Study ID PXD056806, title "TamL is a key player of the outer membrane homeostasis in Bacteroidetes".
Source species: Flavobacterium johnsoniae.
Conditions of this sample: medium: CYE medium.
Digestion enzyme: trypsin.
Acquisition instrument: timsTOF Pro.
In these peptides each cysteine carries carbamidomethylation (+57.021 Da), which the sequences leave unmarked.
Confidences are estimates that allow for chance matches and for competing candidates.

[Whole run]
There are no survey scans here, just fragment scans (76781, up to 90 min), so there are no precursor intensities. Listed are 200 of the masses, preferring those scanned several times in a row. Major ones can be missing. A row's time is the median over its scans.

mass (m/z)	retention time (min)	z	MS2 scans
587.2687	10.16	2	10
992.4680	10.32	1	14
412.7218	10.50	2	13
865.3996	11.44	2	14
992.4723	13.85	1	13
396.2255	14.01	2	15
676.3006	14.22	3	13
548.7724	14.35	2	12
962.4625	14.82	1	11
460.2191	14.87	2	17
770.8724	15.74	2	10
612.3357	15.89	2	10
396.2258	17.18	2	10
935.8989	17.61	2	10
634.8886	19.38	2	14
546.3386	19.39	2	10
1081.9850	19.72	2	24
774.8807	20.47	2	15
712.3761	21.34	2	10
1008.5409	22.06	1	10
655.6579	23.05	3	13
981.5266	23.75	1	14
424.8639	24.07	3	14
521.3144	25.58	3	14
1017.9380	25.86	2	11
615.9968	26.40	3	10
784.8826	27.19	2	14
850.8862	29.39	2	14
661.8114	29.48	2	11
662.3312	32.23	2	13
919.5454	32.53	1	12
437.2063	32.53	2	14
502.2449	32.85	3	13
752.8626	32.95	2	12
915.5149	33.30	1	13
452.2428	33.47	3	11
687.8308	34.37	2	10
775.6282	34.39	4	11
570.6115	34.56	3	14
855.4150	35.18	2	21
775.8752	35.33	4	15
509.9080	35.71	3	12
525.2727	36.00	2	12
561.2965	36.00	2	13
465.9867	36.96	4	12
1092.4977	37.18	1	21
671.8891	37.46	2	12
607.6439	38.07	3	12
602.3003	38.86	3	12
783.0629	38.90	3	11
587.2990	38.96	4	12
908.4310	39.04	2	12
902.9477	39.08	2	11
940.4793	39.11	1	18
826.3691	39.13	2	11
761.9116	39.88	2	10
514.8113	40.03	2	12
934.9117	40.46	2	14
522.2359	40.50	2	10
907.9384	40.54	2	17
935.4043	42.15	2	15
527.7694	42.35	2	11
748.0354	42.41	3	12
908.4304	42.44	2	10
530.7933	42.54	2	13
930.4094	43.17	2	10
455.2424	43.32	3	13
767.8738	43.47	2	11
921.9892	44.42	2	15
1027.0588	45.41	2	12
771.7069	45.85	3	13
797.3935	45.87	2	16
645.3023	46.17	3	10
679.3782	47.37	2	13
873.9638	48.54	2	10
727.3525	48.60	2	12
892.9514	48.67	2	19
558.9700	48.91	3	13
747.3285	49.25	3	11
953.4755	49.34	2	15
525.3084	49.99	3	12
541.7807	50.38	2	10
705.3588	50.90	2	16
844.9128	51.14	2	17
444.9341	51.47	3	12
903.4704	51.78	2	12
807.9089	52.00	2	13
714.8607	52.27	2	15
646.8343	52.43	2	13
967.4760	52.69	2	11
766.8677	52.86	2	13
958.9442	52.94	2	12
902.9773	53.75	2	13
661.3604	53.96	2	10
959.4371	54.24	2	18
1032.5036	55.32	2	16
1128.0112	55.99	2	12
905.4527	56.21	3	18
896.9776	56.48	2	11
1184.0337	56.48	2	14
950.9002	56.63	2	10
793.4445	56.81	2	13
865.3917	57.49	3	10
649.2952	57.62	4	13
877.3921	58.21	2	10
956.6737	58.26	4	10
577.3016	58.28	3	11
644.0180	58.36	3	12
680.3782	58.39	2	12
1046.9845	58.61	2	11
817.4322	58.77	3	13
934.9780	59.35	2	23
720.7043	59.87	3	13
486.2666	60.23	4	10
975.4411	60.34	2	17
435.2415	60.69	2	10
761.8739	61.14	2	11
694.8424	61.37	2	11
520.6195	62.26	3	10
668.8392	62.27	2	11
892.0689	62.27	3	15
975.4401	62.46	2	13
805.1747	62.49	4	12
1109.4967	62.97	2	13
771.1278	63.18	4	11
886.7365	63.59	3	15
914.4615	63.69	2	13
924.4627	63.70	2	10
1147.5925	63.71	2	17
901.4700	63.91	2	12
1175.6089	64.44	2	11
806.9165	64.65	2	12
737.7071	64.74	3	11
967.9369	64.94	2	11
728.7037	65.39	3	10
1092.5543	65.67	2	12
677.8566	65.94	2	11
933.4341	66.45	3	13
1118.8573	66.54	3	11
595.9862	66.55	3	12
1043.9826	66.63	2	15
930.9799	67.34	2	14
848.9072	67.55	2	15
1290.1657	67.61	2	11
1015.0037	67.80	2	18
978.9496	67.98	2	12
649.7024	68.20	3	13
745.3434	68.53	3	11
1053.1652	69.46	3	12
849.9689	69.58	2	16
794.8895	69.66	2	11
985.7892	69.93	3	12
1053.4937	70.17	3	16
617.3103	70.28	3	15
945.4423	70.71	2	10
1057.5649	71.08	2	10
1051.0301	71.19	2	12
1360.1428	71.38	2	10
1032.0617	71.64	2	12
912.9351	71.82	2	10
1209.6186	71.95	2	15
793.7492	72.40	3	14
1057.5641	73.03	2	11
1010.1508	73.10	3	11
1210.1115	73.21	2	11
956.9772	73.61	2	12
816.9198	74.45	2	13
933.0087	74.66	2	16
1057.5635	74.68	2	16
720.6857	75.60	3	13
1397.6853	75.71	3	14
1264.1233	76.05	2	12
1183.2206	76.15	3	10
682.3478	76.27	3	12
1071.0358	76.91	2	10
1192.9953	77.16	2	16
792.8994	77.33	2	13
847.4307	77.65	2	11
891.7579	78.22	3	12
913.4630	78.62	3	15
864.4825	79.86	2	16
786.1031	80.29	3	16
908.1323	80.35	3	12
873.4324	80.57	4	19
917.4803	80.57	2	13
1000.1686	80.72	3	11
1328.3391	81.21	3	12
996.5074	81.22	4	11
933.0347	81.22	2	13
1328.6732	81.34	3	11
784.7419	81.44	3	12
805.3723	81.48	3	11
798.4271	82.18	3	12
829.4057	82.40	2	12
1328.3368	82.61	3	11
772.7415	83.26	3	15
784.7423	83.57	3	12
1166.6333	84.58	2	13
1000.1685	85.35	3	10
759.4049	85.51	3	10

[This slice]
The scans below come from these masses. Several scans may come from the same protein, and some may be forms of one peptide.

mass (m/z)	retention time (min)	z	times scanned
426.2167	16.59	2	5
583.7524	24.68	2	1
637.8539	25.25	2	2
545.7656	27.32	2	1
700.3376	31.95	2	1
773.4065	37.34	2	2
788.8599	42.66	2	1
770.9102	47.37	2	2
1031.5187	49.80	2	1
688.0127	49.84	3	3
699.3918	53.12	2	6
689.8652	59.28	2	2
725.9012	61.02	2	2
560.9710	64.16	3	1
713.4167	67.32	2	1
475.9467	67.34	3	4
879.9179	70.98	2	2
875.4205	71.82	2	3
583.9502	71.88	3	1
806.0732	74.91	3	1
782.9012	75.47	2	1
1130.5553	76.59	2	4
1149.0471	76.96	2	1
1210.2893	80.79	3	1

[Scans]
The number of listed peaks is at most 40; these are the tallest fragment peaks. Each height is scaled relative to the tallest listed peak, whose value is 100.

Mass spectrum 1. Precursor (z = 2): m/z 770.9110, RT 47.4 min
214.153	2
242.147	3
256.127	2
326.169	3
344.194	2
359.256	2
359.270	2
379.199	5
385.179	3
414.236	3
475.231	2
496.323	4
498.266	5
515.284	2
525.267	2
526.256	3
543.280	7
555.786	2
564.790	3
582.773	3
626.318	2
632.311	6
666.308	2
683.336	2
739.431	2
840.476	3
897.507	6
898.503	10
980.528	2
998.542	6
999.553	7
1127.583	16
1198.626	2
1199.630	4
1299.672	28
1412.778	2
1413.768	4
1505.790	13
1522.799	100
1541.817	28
Assigned peaks:
359.270,y3+
496.323,y4+
739.431,y6+
840.476,y7+
897.507,y8+
998.542,y9+
1127.583,y10+
1198.626,y11+
1299.672,y12+
1412.778,y13+
242.147,b2+
414.236,b4+
543.280,b5+
980.528,y9-H2O+
555.786,y10-NH3++
326.169,b3-NH3+
525.267,b5-H2O+
526.256,b5-NH3+
626.318,b6-H2O+
683.336,b7-H2O+
582.773,b11-H2O++
632.311,b12-H2O++
214.153,a2+
515.284,a5+
999.553,y9+ M+1
Peptide candidates: {"QLTAETGTGWHVIK": "almost certain, 99%"}
From: Succinate--CoA ligase [ADP-forming] subunit beta (sucC, A5FHX8)

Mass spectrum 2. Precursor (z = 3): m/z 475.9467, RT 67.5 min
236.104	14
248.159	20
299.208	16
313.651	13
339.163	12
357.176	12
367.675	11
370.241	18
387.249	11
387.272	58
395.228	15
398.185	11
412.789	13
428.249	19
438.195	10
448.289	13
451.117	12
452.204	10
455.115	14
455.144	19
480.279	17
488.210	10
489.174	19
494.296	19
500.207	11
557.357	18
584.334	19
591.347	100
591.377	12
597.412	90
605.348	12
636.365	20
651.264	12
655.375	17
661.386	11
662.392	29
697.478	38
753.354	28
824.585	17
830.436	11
Assigned peaks:
387.272,y3+
597.412,y5+
299.208,y5++
824.585,y7+
412.789,y7++
489.174,b5+
370.241,y3-NH3+
357.176,internal GDAI
428.249,internal DAIK
Peptide candidates: {"NMGDAIKVPIIVR": "highly likely, 90%"}
From: Succinate--CoA ligase [ADP-forming] subunit beta (sucC, A5FHX8)

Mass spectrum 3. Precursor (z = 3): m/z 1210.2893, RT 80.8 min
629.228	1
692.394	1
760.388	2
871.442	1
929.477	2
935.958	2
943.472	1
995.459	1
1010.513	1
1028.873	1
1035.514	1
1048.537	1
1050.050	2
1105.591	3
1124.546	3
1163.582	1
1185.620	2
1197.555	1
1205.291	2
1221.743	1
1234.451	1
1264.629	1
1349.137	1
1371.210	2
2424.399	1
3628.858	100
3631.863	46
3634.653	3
Assigned peaks:
760.388,y7+
1035.514,y9+
1163.582,y10+
1124.546,y21++
943.472,b18++
1048.537,b20++
1371.210,b26++
929.477,y17-NH3++
3628.858,prec+
Peptide candidates: {"LQGTNAEIAKELIDNSGMPILSAVQFQEAADQVK": "about even, 60%"}
From: Succinate--CoA ligase [ADP-forming] subunit beta (sucC, A5FHX8), if the peptide is right

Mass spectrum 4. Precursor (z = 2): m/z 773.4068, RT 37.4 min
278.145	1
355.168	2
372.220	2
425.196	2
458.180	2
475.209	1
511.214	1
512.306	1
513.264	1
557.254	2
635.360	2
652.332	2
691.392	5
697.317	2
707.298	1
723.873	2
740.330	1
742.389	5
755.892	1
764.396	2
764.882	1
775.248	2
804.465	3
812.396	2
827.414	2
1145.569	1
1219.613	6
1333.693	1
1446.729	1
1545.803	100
Assigned peaks:
372.220,y3+
691.392,y5+
804.465,y6+
1219.613,y10+
1446.729,y12+
723.873,y12++
557.254,b5+
425.196,b4-NH3+
764.396,prec-H2O++
764.882,prec-NH3++
1545.803,prec+
Peptide candidates: {"VNIDDNALYRQPK": "almost certain, 99%"}
From: Succinate--CoA ligase [ADP-forming] subunit beta (sucC, A5FHX8)

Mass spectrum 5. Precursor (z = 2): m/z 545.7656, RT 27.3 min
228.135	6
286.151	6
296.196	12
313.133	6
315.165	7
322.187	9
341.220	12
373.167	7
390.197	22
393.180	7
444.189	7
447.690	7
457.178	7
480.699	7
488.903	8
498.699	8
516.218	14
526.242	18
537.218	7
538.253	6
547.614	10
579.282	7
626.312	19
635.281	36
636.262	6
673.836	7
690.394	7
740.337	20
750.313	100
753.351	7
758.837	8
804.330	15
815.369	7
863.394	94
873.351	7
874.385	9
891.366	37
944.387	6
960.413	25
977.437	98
Assigned peaks:
390.197,y3+
635.281,y5+
750.313,y6+
863.394,y7+
977.437,y8+
228.135,b2+
341.220,b3+
815.369,b7+
373.167,y3-NH3+
960.413,y8-NH3+
480.699,y8-NH3++
Peptide candidates: {"INIDNMNEK": "almost certain, 99%"}
From: Adhesin domain-containing protein (Fjoh_2750, A5FGA4)

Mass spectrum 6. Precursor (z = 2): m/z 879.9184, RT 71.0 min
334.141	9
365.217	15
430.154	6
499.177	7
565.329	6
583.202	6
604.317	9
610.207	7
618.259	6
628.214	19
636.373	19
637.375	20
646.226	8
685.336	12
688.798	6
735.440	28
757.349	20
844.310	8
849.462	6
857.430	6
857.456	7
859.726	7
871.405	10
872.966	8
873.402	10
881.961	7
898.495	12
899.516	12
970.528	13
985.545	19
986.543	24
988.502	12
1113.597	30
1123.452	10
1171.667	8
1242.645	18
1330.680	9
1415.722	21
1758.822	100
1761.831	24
Assigned peaks:
365.217,y3+
565.329,y5+
636.373,y6+
735.440,y7+
898.495,y8+
985.545,y9+
1113.597,y10+
1242.645,y11+
430.154,b4+
646.226,b6+
1123.452,b10+
499.177,b5-H2O+
628.214,b6-H2O+
844.310,b8-NH3+
871.405,prec-NH3++
1758.822,prec+
Peptide candidates: {"ENADSEQSYVASLFAK": "almost certain, 99%"}
From: Histidine biosynthesis bifunctional protein HisIE (hisI, A5FFX5)

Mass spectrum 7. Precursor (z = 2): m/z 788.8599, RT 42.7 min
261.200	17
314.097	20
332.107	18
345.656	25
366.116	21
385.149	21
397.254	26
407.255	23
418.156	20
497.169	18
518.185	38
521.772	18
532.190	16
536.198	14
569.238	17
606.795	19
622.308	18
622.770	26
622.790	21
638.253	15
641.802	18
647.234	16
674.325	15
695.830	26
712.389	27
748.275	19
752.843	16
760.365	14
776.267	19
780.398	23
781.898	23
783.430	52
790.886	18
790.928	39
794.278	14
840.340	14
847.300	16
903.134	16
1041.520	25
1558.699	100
Assigned peaks:
397.254,y3+
712.389,y6+
783.430,y7+
1041.520,y9+
695.830,y12++
536.198,b5+
794.278,b7+
518.185,b5-H2O+
647.234,b6-H2O+
776.267,b7-H2O+
847.300,b8-H2O+
314.097,internal N(+0.98)SE-H2O
332.107,internal N(+0.98)SE
Peptide candidates: {"EGFN(+0.98)SEEASEVIHK": "about even, 55%"}
From: Outer membrane transport energization protein ExbB (SAMN05444388_11113, A0A1M5T6X2), if the peptide is right

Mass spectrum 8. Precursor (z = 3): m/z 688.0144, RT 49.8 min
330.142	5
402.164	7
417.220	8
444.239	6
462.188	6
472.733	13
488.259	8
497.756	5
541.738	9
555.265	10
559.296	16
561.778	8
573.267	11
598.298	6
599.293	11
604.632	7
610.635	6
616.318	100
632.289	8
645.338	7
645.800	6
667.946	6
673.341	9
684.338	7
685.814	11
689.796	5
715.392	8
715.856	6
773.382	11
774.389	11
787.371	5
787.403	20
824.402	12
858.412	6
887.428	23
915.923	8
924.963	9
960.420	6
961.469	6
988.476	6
Assigned peaks:
417.220,y3+
488.259,y4+
559.296,y5+
616.318,y6+
715.392,y7+
887.428,y9+
988.476,y10+
787.403,b8+
599.293,y6-NH3+
715.856,y15-NH3++
915.923,y19-NH3++
573.267,internal PMTATA
Peptide candidates: {"ITPMTATAVTSTGDVGAAQNR": "highly likely, 90%"}
From: Lipopolysaccharide-assembly (SAMN05444388_10149, A0A1M6RY98)

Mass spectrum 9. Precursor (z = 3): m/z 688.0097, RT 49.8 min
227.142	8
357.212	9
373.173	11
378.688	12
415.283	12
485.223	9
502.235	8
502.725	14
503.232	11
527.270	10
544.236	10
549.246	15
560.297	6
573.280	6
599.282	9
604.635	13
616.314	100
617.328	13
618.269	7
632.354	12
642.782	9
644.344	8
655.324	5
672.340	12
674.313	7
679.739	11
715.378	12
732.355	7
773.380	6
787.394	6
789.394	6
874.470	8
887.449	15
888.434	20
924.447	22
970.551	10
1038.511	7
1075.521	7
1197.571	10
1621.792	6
The same precursor as scan 8 and at about the same time. Recurring here: scan 8's b8+, y6+ and y7+.
Assigned peaks:
616.314,y6+
715.378,y7+
887.449,y9+
1075.521,y11+
924.447,y19++
787.394,b8+
599.282,y6-NH3+
373.173,internal TGDV
502.235,internal PMTAT
Peptide candidates: {"ITPMTATAVTSTGDVGAAQNR": "highly likely, 90%"}
From: Lipopolysaccharide-assembly (SAMN05444388_10149, A0A1M6RY98)

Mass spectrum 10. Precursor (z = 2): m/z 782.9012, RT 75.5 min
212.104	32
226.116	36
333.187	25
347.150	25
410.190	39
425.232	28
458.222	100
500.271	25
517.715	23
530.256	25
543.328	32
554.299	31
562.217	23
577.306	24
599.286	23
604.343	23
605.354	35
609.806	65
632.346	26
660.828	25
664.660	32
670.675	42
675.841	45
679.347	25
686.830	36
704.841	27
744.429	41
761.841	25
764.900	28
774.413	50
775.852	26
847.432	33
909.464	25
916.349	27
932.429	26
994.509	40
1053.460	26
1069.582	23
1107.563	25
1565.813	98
Assigned peaks:
333.187,y2+
604.343,y5+
847.432,y7+
994.509,y8+
1107.563,y9+
554.299,y9++
675.841,y11++
458.222,b4+
Peptide candidates: {"ITQDIFNESLAKW": "almost certain, 99%"}
From: Lipopolysaccharide-assembly (SAMN05444388_10149, A0A1M6RY98)

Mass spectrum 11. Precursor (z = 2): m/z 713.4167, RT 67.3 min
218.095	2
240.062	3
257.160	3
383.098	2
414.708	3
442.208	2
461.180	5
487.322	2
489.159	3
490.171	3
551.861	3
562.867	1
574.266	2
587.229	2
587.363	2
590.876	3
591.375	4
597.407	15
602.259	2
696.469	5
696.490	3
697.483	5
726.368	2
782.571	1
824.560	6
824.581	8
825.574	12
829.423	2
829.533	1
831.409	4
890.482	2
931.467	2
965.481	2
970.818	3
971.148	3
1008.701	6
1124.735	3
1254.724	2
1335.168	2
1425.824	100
Assigned peaks:
597.407,y5+
696.469,y6+
824.581,y7+
1008.701,y9+
590.876,y11++
602.259,b6+
829.423,b8+
257.160,y2-NH3+
218.095,a2+
574.266,a6+
1425.824,prec+
591.375,y11++ M+1
Peptide candidates: {"NMGDAIKVPIIVR": "highly likely, 90%"}
From: Succinate--CoA ligase [ADP-forming] subunit beta (sucC, A5FHX8)

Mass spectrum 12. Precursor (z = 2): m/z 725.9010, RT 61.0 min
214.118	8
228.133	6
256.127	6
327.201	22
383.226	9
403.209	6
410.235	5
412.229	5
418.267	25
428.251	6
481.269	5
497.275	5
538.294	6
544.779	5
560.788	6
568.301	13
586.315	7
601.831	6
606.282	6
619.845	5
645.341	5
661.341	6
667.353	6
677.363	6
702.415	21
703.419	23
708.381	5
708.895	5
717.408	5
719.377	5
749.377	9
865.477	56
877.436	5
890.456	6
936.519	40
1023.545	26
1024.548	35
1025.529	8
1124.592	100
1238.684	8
Assigned peaks:
418.267,y4+
702.415,y7+
865.477,y8+
936.519,y9+
1023.545,y10+
1124.592,y11+
214.118,b2+
327.201,b3+
428.251,b4+
586.315,b6+
749.377,b7+
667.353,y13-H2O++
410.235,b4-H2O+
497.275,b5-H2O+
568.301,b6-H2O+
228.133,internal NI
Peptide candidates: {"VNITSAYGNISLAK": "almost certain, 99%"}
From: Adhesin domain-containing protein (Fjoh_2750, A5FGA4)

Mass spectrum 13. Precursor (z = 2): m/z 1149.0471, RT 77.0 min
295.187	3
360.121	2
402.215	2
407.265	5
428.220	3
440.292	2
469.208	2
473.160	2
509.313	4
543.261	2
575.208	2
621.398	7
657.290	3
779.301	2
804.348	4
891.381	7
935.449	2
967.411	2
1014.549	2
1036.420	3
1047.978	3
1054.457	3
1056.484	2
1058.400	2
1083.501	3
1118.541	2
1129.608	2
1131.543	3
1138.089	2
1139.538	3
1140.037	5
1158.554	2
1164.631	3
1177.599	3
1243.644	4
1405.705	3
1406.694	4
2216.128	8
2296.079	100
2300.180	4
Assigned peaks: -
Peptide candidates: unassigned

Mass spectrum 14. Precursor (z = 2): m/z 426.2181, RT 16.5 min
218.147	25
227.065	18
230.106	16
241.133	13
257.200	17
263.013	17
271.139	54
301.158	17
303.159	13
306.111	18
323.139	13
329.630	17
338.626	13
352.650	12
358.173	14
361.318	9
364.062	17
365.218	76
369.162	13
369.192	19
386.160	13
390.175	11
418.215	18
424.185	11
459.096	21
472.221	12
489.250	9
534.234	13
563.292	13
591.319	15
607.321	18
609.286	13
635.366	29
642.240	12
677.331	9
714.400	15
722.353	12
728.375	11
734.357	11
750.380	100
Assigned peaks: -
Peptide candidates: no reliable match

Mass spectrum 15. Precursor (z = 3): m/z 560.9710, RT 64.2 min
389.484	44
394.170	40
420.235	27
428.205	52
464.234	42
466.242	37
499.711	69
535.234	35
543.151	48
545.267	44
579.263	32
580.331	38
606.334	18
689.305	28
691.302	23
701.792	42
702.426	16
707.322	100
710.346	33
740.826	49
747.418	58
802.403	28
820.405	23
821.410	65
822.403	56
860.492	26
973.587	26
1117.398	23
Assigned peaks:
464.234,y4+
579.263,y5+
707.322,y6+
820.405,y7+
466.242,b5+
747.418,b8+
860.492,b9+
973.587,b10+
689.305,y6-H2O+
802.403,y7-H2O+
821.410,y7+ M+1
Peptide candidates: {"SAHGLIPAIIQDSETK via the M+1 peak": "highly likely, 90%"}
From: Histidine biosynthesis bifunctional protein HisIE (hisI, A5FFX5)

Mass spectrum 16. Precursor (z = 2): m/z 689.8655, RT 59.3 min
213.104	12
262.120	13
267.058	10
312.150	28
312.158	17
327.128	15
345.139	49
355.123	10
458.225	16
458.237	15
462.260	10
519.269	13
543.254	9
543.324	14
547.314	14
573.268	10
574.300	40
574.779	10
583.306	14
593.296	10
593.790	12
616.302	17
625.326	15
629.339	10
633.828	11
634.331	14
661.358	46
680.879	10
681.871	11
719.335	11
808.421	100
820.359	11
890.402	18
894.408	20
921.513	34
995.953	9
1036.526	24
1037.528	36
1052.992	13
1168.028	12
Against scan 10, the neutral mass is about 186.07 Da lighter. Shared peaks include that scan's b4+. Shifted by that mass: that scan's y7+ to 661.358 (y6+ here), y8+ to 808.421 (y7+ here), y9+ to 921.513 (y8+ here).
Assigned peaks:
547.314,y5+
661.358,y6+
808.421,y7+
921.513,y8+
1036.526,y9+
458.225,b4+
Peptide candidates: {"ITQDIFNESLAK": "highly likely, 90%"}
From: Lipopolysaccharide-assembly (SAMN05444388_10149, A0A1M6RY98)

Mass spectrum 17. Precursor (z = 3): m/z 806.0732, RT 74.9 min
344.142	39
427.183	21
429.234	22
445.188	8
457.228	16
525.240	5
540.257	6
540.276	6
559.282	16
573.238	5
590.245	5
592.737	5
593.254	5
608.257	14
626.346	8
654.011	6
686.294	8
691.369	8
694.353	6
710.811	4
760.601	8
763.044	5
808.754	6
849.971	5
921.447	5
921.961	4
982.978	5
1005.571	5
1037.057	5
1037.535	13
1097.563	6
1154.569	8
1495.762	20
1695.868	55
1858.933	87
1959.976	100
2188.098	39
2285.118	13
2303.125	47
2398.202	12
Assigned peaks:
626.346,y11++
1495.762,y13+
1695.868,y15+
1858.933,y16+
1959.976,y17+
2188.098,y19+
2303.125,y20+
344.142,b3+
457.228,b4+
921.447,b8+
691.369,y5-H2O+
2285.118,y20-H2O+
540.257,b5-H2O+
429.234,a4+
Peptide candidates: {"IDDLTYSIDEAGTTIVNTYRR": "highly likely, 90%"}
From: Outer membrane transport energization protein ExbB (SAMN05444388_11113, A0A1M5T6X2)

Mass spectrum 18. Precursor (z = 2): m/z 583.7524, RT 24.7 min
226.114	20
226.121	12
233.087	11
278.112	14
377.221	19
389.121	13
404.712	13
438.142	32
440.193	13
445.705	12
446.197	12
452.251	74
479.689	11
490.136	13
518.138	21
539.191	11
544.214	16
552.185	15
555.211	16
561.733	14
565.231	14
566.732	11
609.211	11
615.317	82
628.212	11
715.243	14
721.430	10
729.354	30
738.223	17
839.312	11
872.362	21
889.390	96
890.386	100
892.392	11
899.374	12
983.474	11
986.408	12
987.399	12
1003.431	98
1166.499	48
Assigned peaks:
452.251,y4+
615.317,y5+
729.354,y6+
889.390,y7+
1003.431,y8+
278.112,b2+
438.142,b3+
552.185,b4+
715.243,b5+
377.221,y3-H2O+
872.362,y7-NH3+
986.408,y8-NH3+
389.121,internal NCN
890.386,y7+ M+1
Peptide candidates: {"YNCNYGTFK": "almost certain, 99%"}
From: Adhesin domain-containing protein (Fjoh_2750, A5FGA4)

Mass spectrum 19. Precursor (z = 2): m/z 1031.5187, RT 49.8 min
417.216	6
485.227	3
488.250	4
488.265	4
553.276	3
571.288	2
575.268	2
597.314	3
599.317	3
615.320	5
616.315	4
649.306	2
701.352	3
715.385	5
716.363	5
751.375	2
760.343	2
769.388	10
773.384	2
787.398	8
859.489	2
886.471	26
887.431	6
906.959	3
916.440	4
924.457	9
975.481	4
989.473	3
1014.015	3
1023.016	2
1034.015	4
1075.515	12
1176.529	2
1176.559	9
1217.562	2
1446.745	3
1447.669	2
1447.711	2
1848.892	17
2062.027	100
Same neutral mass as scan 8, in a different charge state and at about the same time. Shared peaks include scan 8's b8+, y3+, y6+, y7+ and y9+.
Assigned peaks:
417.216,y3+
616.315,y6+
715.385,y7+
887.431,y9+
1075.515,y11+
1176.559,y12+
1447.711,y15+
924.457,y19++
615.320,b6+
716.363,b7+
787.398,b8+
886.471,b9+
751.375,y16-NH3++
597.314,b6-H2O+
769.388,b8-H2O+
2062.027,prec+
Peptide candidates: {"ITPMTATAVTSTGDVGAAQNR": "almost certain, 99%"}
From: Lipopolysaccharide-assembly (SAMN05444388_10149, A0A1M6RY98)

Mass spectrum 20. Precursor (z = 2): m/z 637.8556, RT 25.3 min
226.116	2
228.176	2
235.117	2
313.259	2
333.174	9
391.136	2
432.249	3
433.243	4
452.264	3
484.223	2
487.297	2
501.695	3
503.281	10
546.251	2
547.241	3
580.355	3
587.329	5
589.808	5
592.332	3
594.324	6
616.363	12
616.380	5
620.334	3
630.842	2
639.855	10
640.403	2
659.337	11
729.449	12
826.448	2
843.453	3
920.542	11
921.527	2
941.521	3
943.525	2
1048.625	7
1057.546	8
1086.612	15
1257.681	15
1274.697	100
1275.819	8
Assigned peaks:
333.174,y3+
432.249,y4+
503.281,y5+
616.363,y6+
729.449,y7+
1086.612,y10+
587.329,y11++
546.251,b5+
659.337,b6+
843.453,b8+
1057.546,b10+
1274.697,prec+
Peptide candidates: {"TSDNKILAVDAK": "almost certain, 99%"}
From: Succinate--CoA ligase [ADP-forming] subunit beta (sucC, A5FHX8)

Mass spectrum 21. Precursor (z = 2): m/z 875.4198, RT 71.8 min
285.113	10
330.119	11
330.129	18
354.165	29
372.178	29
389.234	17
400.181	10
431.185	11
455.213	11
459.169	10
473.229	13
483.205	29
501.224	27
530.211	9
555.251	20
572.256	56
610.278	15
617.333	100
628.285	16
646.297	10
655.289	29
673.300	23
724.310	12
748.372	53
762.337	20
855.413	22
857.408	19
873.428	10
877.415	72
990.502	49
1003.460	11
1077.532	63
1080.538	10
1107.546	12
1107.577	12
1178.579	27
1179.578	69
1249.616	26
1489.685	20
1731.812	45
Assigned peaks:
389.234,y3+
617.333,y5+
748.372,y6+
877.415,y7+
990.502,y8+
1077.532,y9+
1178.579,y10+
1249.616,y11+
372.178,b3+
501.224,b4+
572.256,b5+
673.300,b6+
873.428,b8+
1489.685,y13-H2O+
354.165,b3-H2O+
483.205,b4-H2O+
655.289,b6-H2O+
855.413,b8-H2O+
330.129,internal EEA
Peptide candidates: {"EIEEATSLEMPMLEK": "almost certain, 99%"}
From: Outer membrane transport energization protein ExbB (SAMN05444388_11113, A0A1M5T6X2)

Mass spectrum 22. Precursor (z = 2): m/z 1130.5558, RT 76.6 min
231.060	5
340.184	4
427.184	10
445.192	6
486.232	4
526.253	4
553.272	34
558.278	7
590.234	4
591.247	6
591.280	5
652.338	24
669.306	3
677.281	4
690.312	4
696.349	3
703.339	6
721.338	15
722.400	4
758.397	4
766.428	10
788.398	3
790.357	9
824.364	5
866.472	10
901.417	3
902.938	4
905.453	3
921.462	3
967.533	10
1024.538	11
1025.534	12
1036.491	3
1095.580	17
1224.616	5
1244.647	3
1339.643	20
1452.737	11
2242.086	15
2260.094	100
Assigned peaks:
553.272,y4+
652.338,y5+
866.472,y7+
967.533,y8+
1024.538,y9+
1095.580,y10+
1224.616,y11+
1339.643,y12+
1452.737,y13+
558.278,b5+
721.338,b6+
921.462,b8+
1036.491,b9+
703.339,b6-H2O+
790.357,b7-H2O+
2260.094,prec+
231.060,internal DD
445.192,internal DDLT
1025.534,y9+ M+1
Peptide candidates: {"IDDLTYSIDEAGTTIVNTYR": "highly likely, 90%", "IDDTLYSIDEAGTTIVNTYR": "less likely, 10%"}
From: Outer membrane transport energization protein ExbB (SAMN05444388_11113, A0A1M5T6X2)

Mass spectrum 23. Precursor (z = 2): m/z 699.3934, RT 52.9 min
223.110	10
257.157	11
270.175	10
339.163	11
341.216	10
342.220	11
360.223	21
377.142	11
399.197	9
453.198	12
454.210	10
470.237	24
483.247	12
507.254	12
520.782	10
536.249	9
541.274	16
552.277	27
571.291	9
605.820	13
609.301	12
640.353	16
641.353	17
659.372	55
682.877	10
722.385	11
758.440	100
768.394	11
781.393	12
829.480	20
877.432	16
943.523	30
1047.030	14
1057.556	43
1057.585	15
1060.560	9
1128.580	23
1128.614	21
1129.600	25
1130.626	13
Assigned peaks:
360.223,y4+
659.372,y7+
758.440,y8+
829.480,y9+
943.523,y10+
1057.556,y11+
1128.614,y12+
341.216,b4+
640.353,b7+
641.353,y7-H2O+
520.782,y11-NH3++
605.820,y13-NH3++
552.277,b6-NH3+
722.385,b8-NH3+
399.197,internal VANN
Peptide candidates: {"GIVANNAVEAVAAAK": "almost certain, 99%"}
From: Succinate--CoA ligase [ADP-forming] subunit beta (sucC, A5FHX8)

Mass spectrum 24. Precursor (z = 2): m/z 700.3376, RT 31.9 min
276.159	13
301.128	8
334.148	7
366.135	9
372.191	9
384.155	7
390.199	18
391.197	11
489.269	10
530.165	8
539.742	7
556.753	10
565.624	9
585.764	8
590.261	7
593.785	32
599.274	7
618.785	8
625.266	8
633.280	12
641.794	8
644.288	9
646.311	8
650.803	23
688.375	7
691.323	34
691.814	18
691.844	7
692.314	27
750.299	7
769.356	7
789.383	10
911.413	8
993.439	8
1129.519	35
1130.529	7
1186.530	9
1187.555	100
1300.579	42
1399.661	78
Assigned peaks:
276.159,y2+
390.199,y3+
489.269,y4+
789.383,y6+
1129.519,y9+
1186.530,y10+
593.785,y10++
1300.579,y11+
650.803,y11++
911.413,b8+
372.191,y3-H2O+
556.753,y9-NH3++
641.794,y11-H2O++
993.439,b9-NH3+
691.323,prec-H2O++
691.814,prec-NH3++
1399.661,prec+
301.128,internal NW
692.314,prec-NH3++ M+1
1130.529,y9+ M+1
Peptide candidates: {"VNGPNENWVNEK": "almost certain, 99%"}
From: Adhesin domain-containing protein (Fjoh_2750, A5FGA4)

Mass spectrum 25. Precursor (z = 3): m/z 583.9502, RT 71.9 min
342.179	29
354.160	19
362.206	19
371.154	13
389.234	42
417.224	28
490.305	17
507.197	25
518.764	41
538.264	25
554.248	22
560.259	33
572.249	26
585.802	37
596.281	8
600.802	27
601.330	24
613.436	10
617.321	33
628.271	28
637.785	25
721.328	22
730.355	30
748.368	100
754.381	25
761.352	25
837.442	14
The same neutral mass as scan 21, at another charge and at about the same time. Recurring here: that scan's b5+, y3+, y5+ and y6+.
Assigned peaks:
389.234,y3+
617.321,y5+
748.368,y6+
572.249,b5+
730.355,y6-H2O+
354.160,b3-H2O+
554.248,b5-H2O+
Peptide candidates: {"EIEEATSLEMPMLEK": "highly likely, 90%"}
From: Outer membrane transport energization protein ExbB (SAMN05444388_11113, A0A1M5T6X2)

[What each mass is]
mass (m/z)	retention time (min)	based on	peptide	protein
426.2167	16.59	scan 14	not assigned	-
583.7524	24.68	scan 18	YNCNYGTFK	Adhesin domain-containing protein (A5FGA4)
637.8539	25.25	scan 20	TSDNKILAVDAK	sucC
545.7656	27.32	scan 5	INIDNMNEK	Adhesin domain-containing protein (A5FGA4)
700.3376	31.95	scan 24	VNGPNENWVNEK	Adhesin domain-containing protein (A5FGA4)
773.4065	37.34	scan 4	VNIDDNALYRQPK	sucC
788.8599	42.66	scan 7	EGFN(+0.98)SEEASEVIHK (uncertain)	Outer membrane transport energization protein ExbB (A0A1M5T6X2), if the peptide is right
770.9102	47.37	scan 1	QLTAETGTGWHVIK	sucC
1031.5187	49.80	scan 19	ITPMTATAVTSTGDVGAAQNR	Lipopolysaccharide-assembly (A0A1M6RY98)
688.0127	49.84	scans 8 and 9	ITPMTATAVTSTGDVGAAQNR	Lipopolysaccharide-assembly (A0A1M6RY98)
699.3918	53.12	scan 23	GIVANNAVEAVAAAK	sucC
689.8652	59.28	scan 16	ITQDIFNESLAK	Lipopolysaccharide-assembly (A0A1M6RY98)
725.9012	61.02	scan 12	VNITSAYGNISLAK	Adhesin domain-containing protein (A5FGA4)
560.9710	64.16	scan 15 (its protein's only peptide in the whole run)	SAHGLIPAIIQDSETK via the M+1 peak	hisI (rests on one peptide)
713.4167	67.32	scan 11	NMGDAIKVPIIVR	sucC
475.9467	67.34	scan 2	NMGDAIKVPIIVR	sucC
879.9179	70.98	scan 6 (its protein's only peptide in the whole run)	ENADSEQSYVASLFAK	hisI (rests on one peptide)
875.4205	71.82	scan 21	EIEEATSLEMPMLEK	Outer membrane transport energization protein ExbB (A0A1M5T6X2)
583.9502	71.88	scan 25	EIEEATSLEMPMLEK	Outer membrane transport energization protein ExbB (A0A1M5T6X2)
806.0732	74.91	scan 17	IDDLTYSIDEAGTTIVNTYRR	Outer membrane transport energization protein ExbB (A0A1M5T6X2)
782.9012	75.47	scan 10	ITQDIFNESLAKW	Lipopolysaccharide-assembly (A0A1M6RY98)
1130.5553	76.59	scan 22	IDDLTYSIDEAGTTIVNTYR	Outer membrane transport energization protein ExbB (A0A1M5T6X2)
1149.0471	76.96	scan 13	not assigned	-
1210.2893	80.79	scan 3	LQGTNAEIAKELIDNSGMPILSAVQFQEAADQVK (uncertain)	sucC, if the peptide is right

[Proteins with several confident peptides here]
- Scans 1, 2, 4, 11, 20 and 23: 5 peptides of Succinate--CoA ligase [ADP-forming] subunit beta (sucC, A5FHX8). These scans cover residues 22-50, 213-237 and 347-359 of its 397 residues. Scan 3 may belong here too.
- Scans 5, 12, 18 and 24: 4 peptides of Adhesin domain-containing protein (Fjoh_2750, A5FGA4). These scans cover residues 71-82, 222-230, 264-272 and 338-351 of its 352 residues.
- Scans 6 and 15: 2 peptides of Histidine biosynthesis bifunctional protein HisIE (hisI, A5FFX5). These scans cover residues 7-22 and 121-136 of its 198 residues.
- Scans 8, 9, 10, 16 and 19: 3 peptides of Lipopolysaccharide-assembly (SAMN05444388_10149, A0A1M6RY98). These scans cover residues 89-109 and 160-172 of its 172 residues.
- Scans 17, 21, 22 and 25: 3 peptides of Outer membrane transport energization protein ExbB (SAMN05444388_11113, A0A1M5T6X2). These scans cover residues 159-173 and 247-267 of its 274 residues. Scan 7 may belong here too.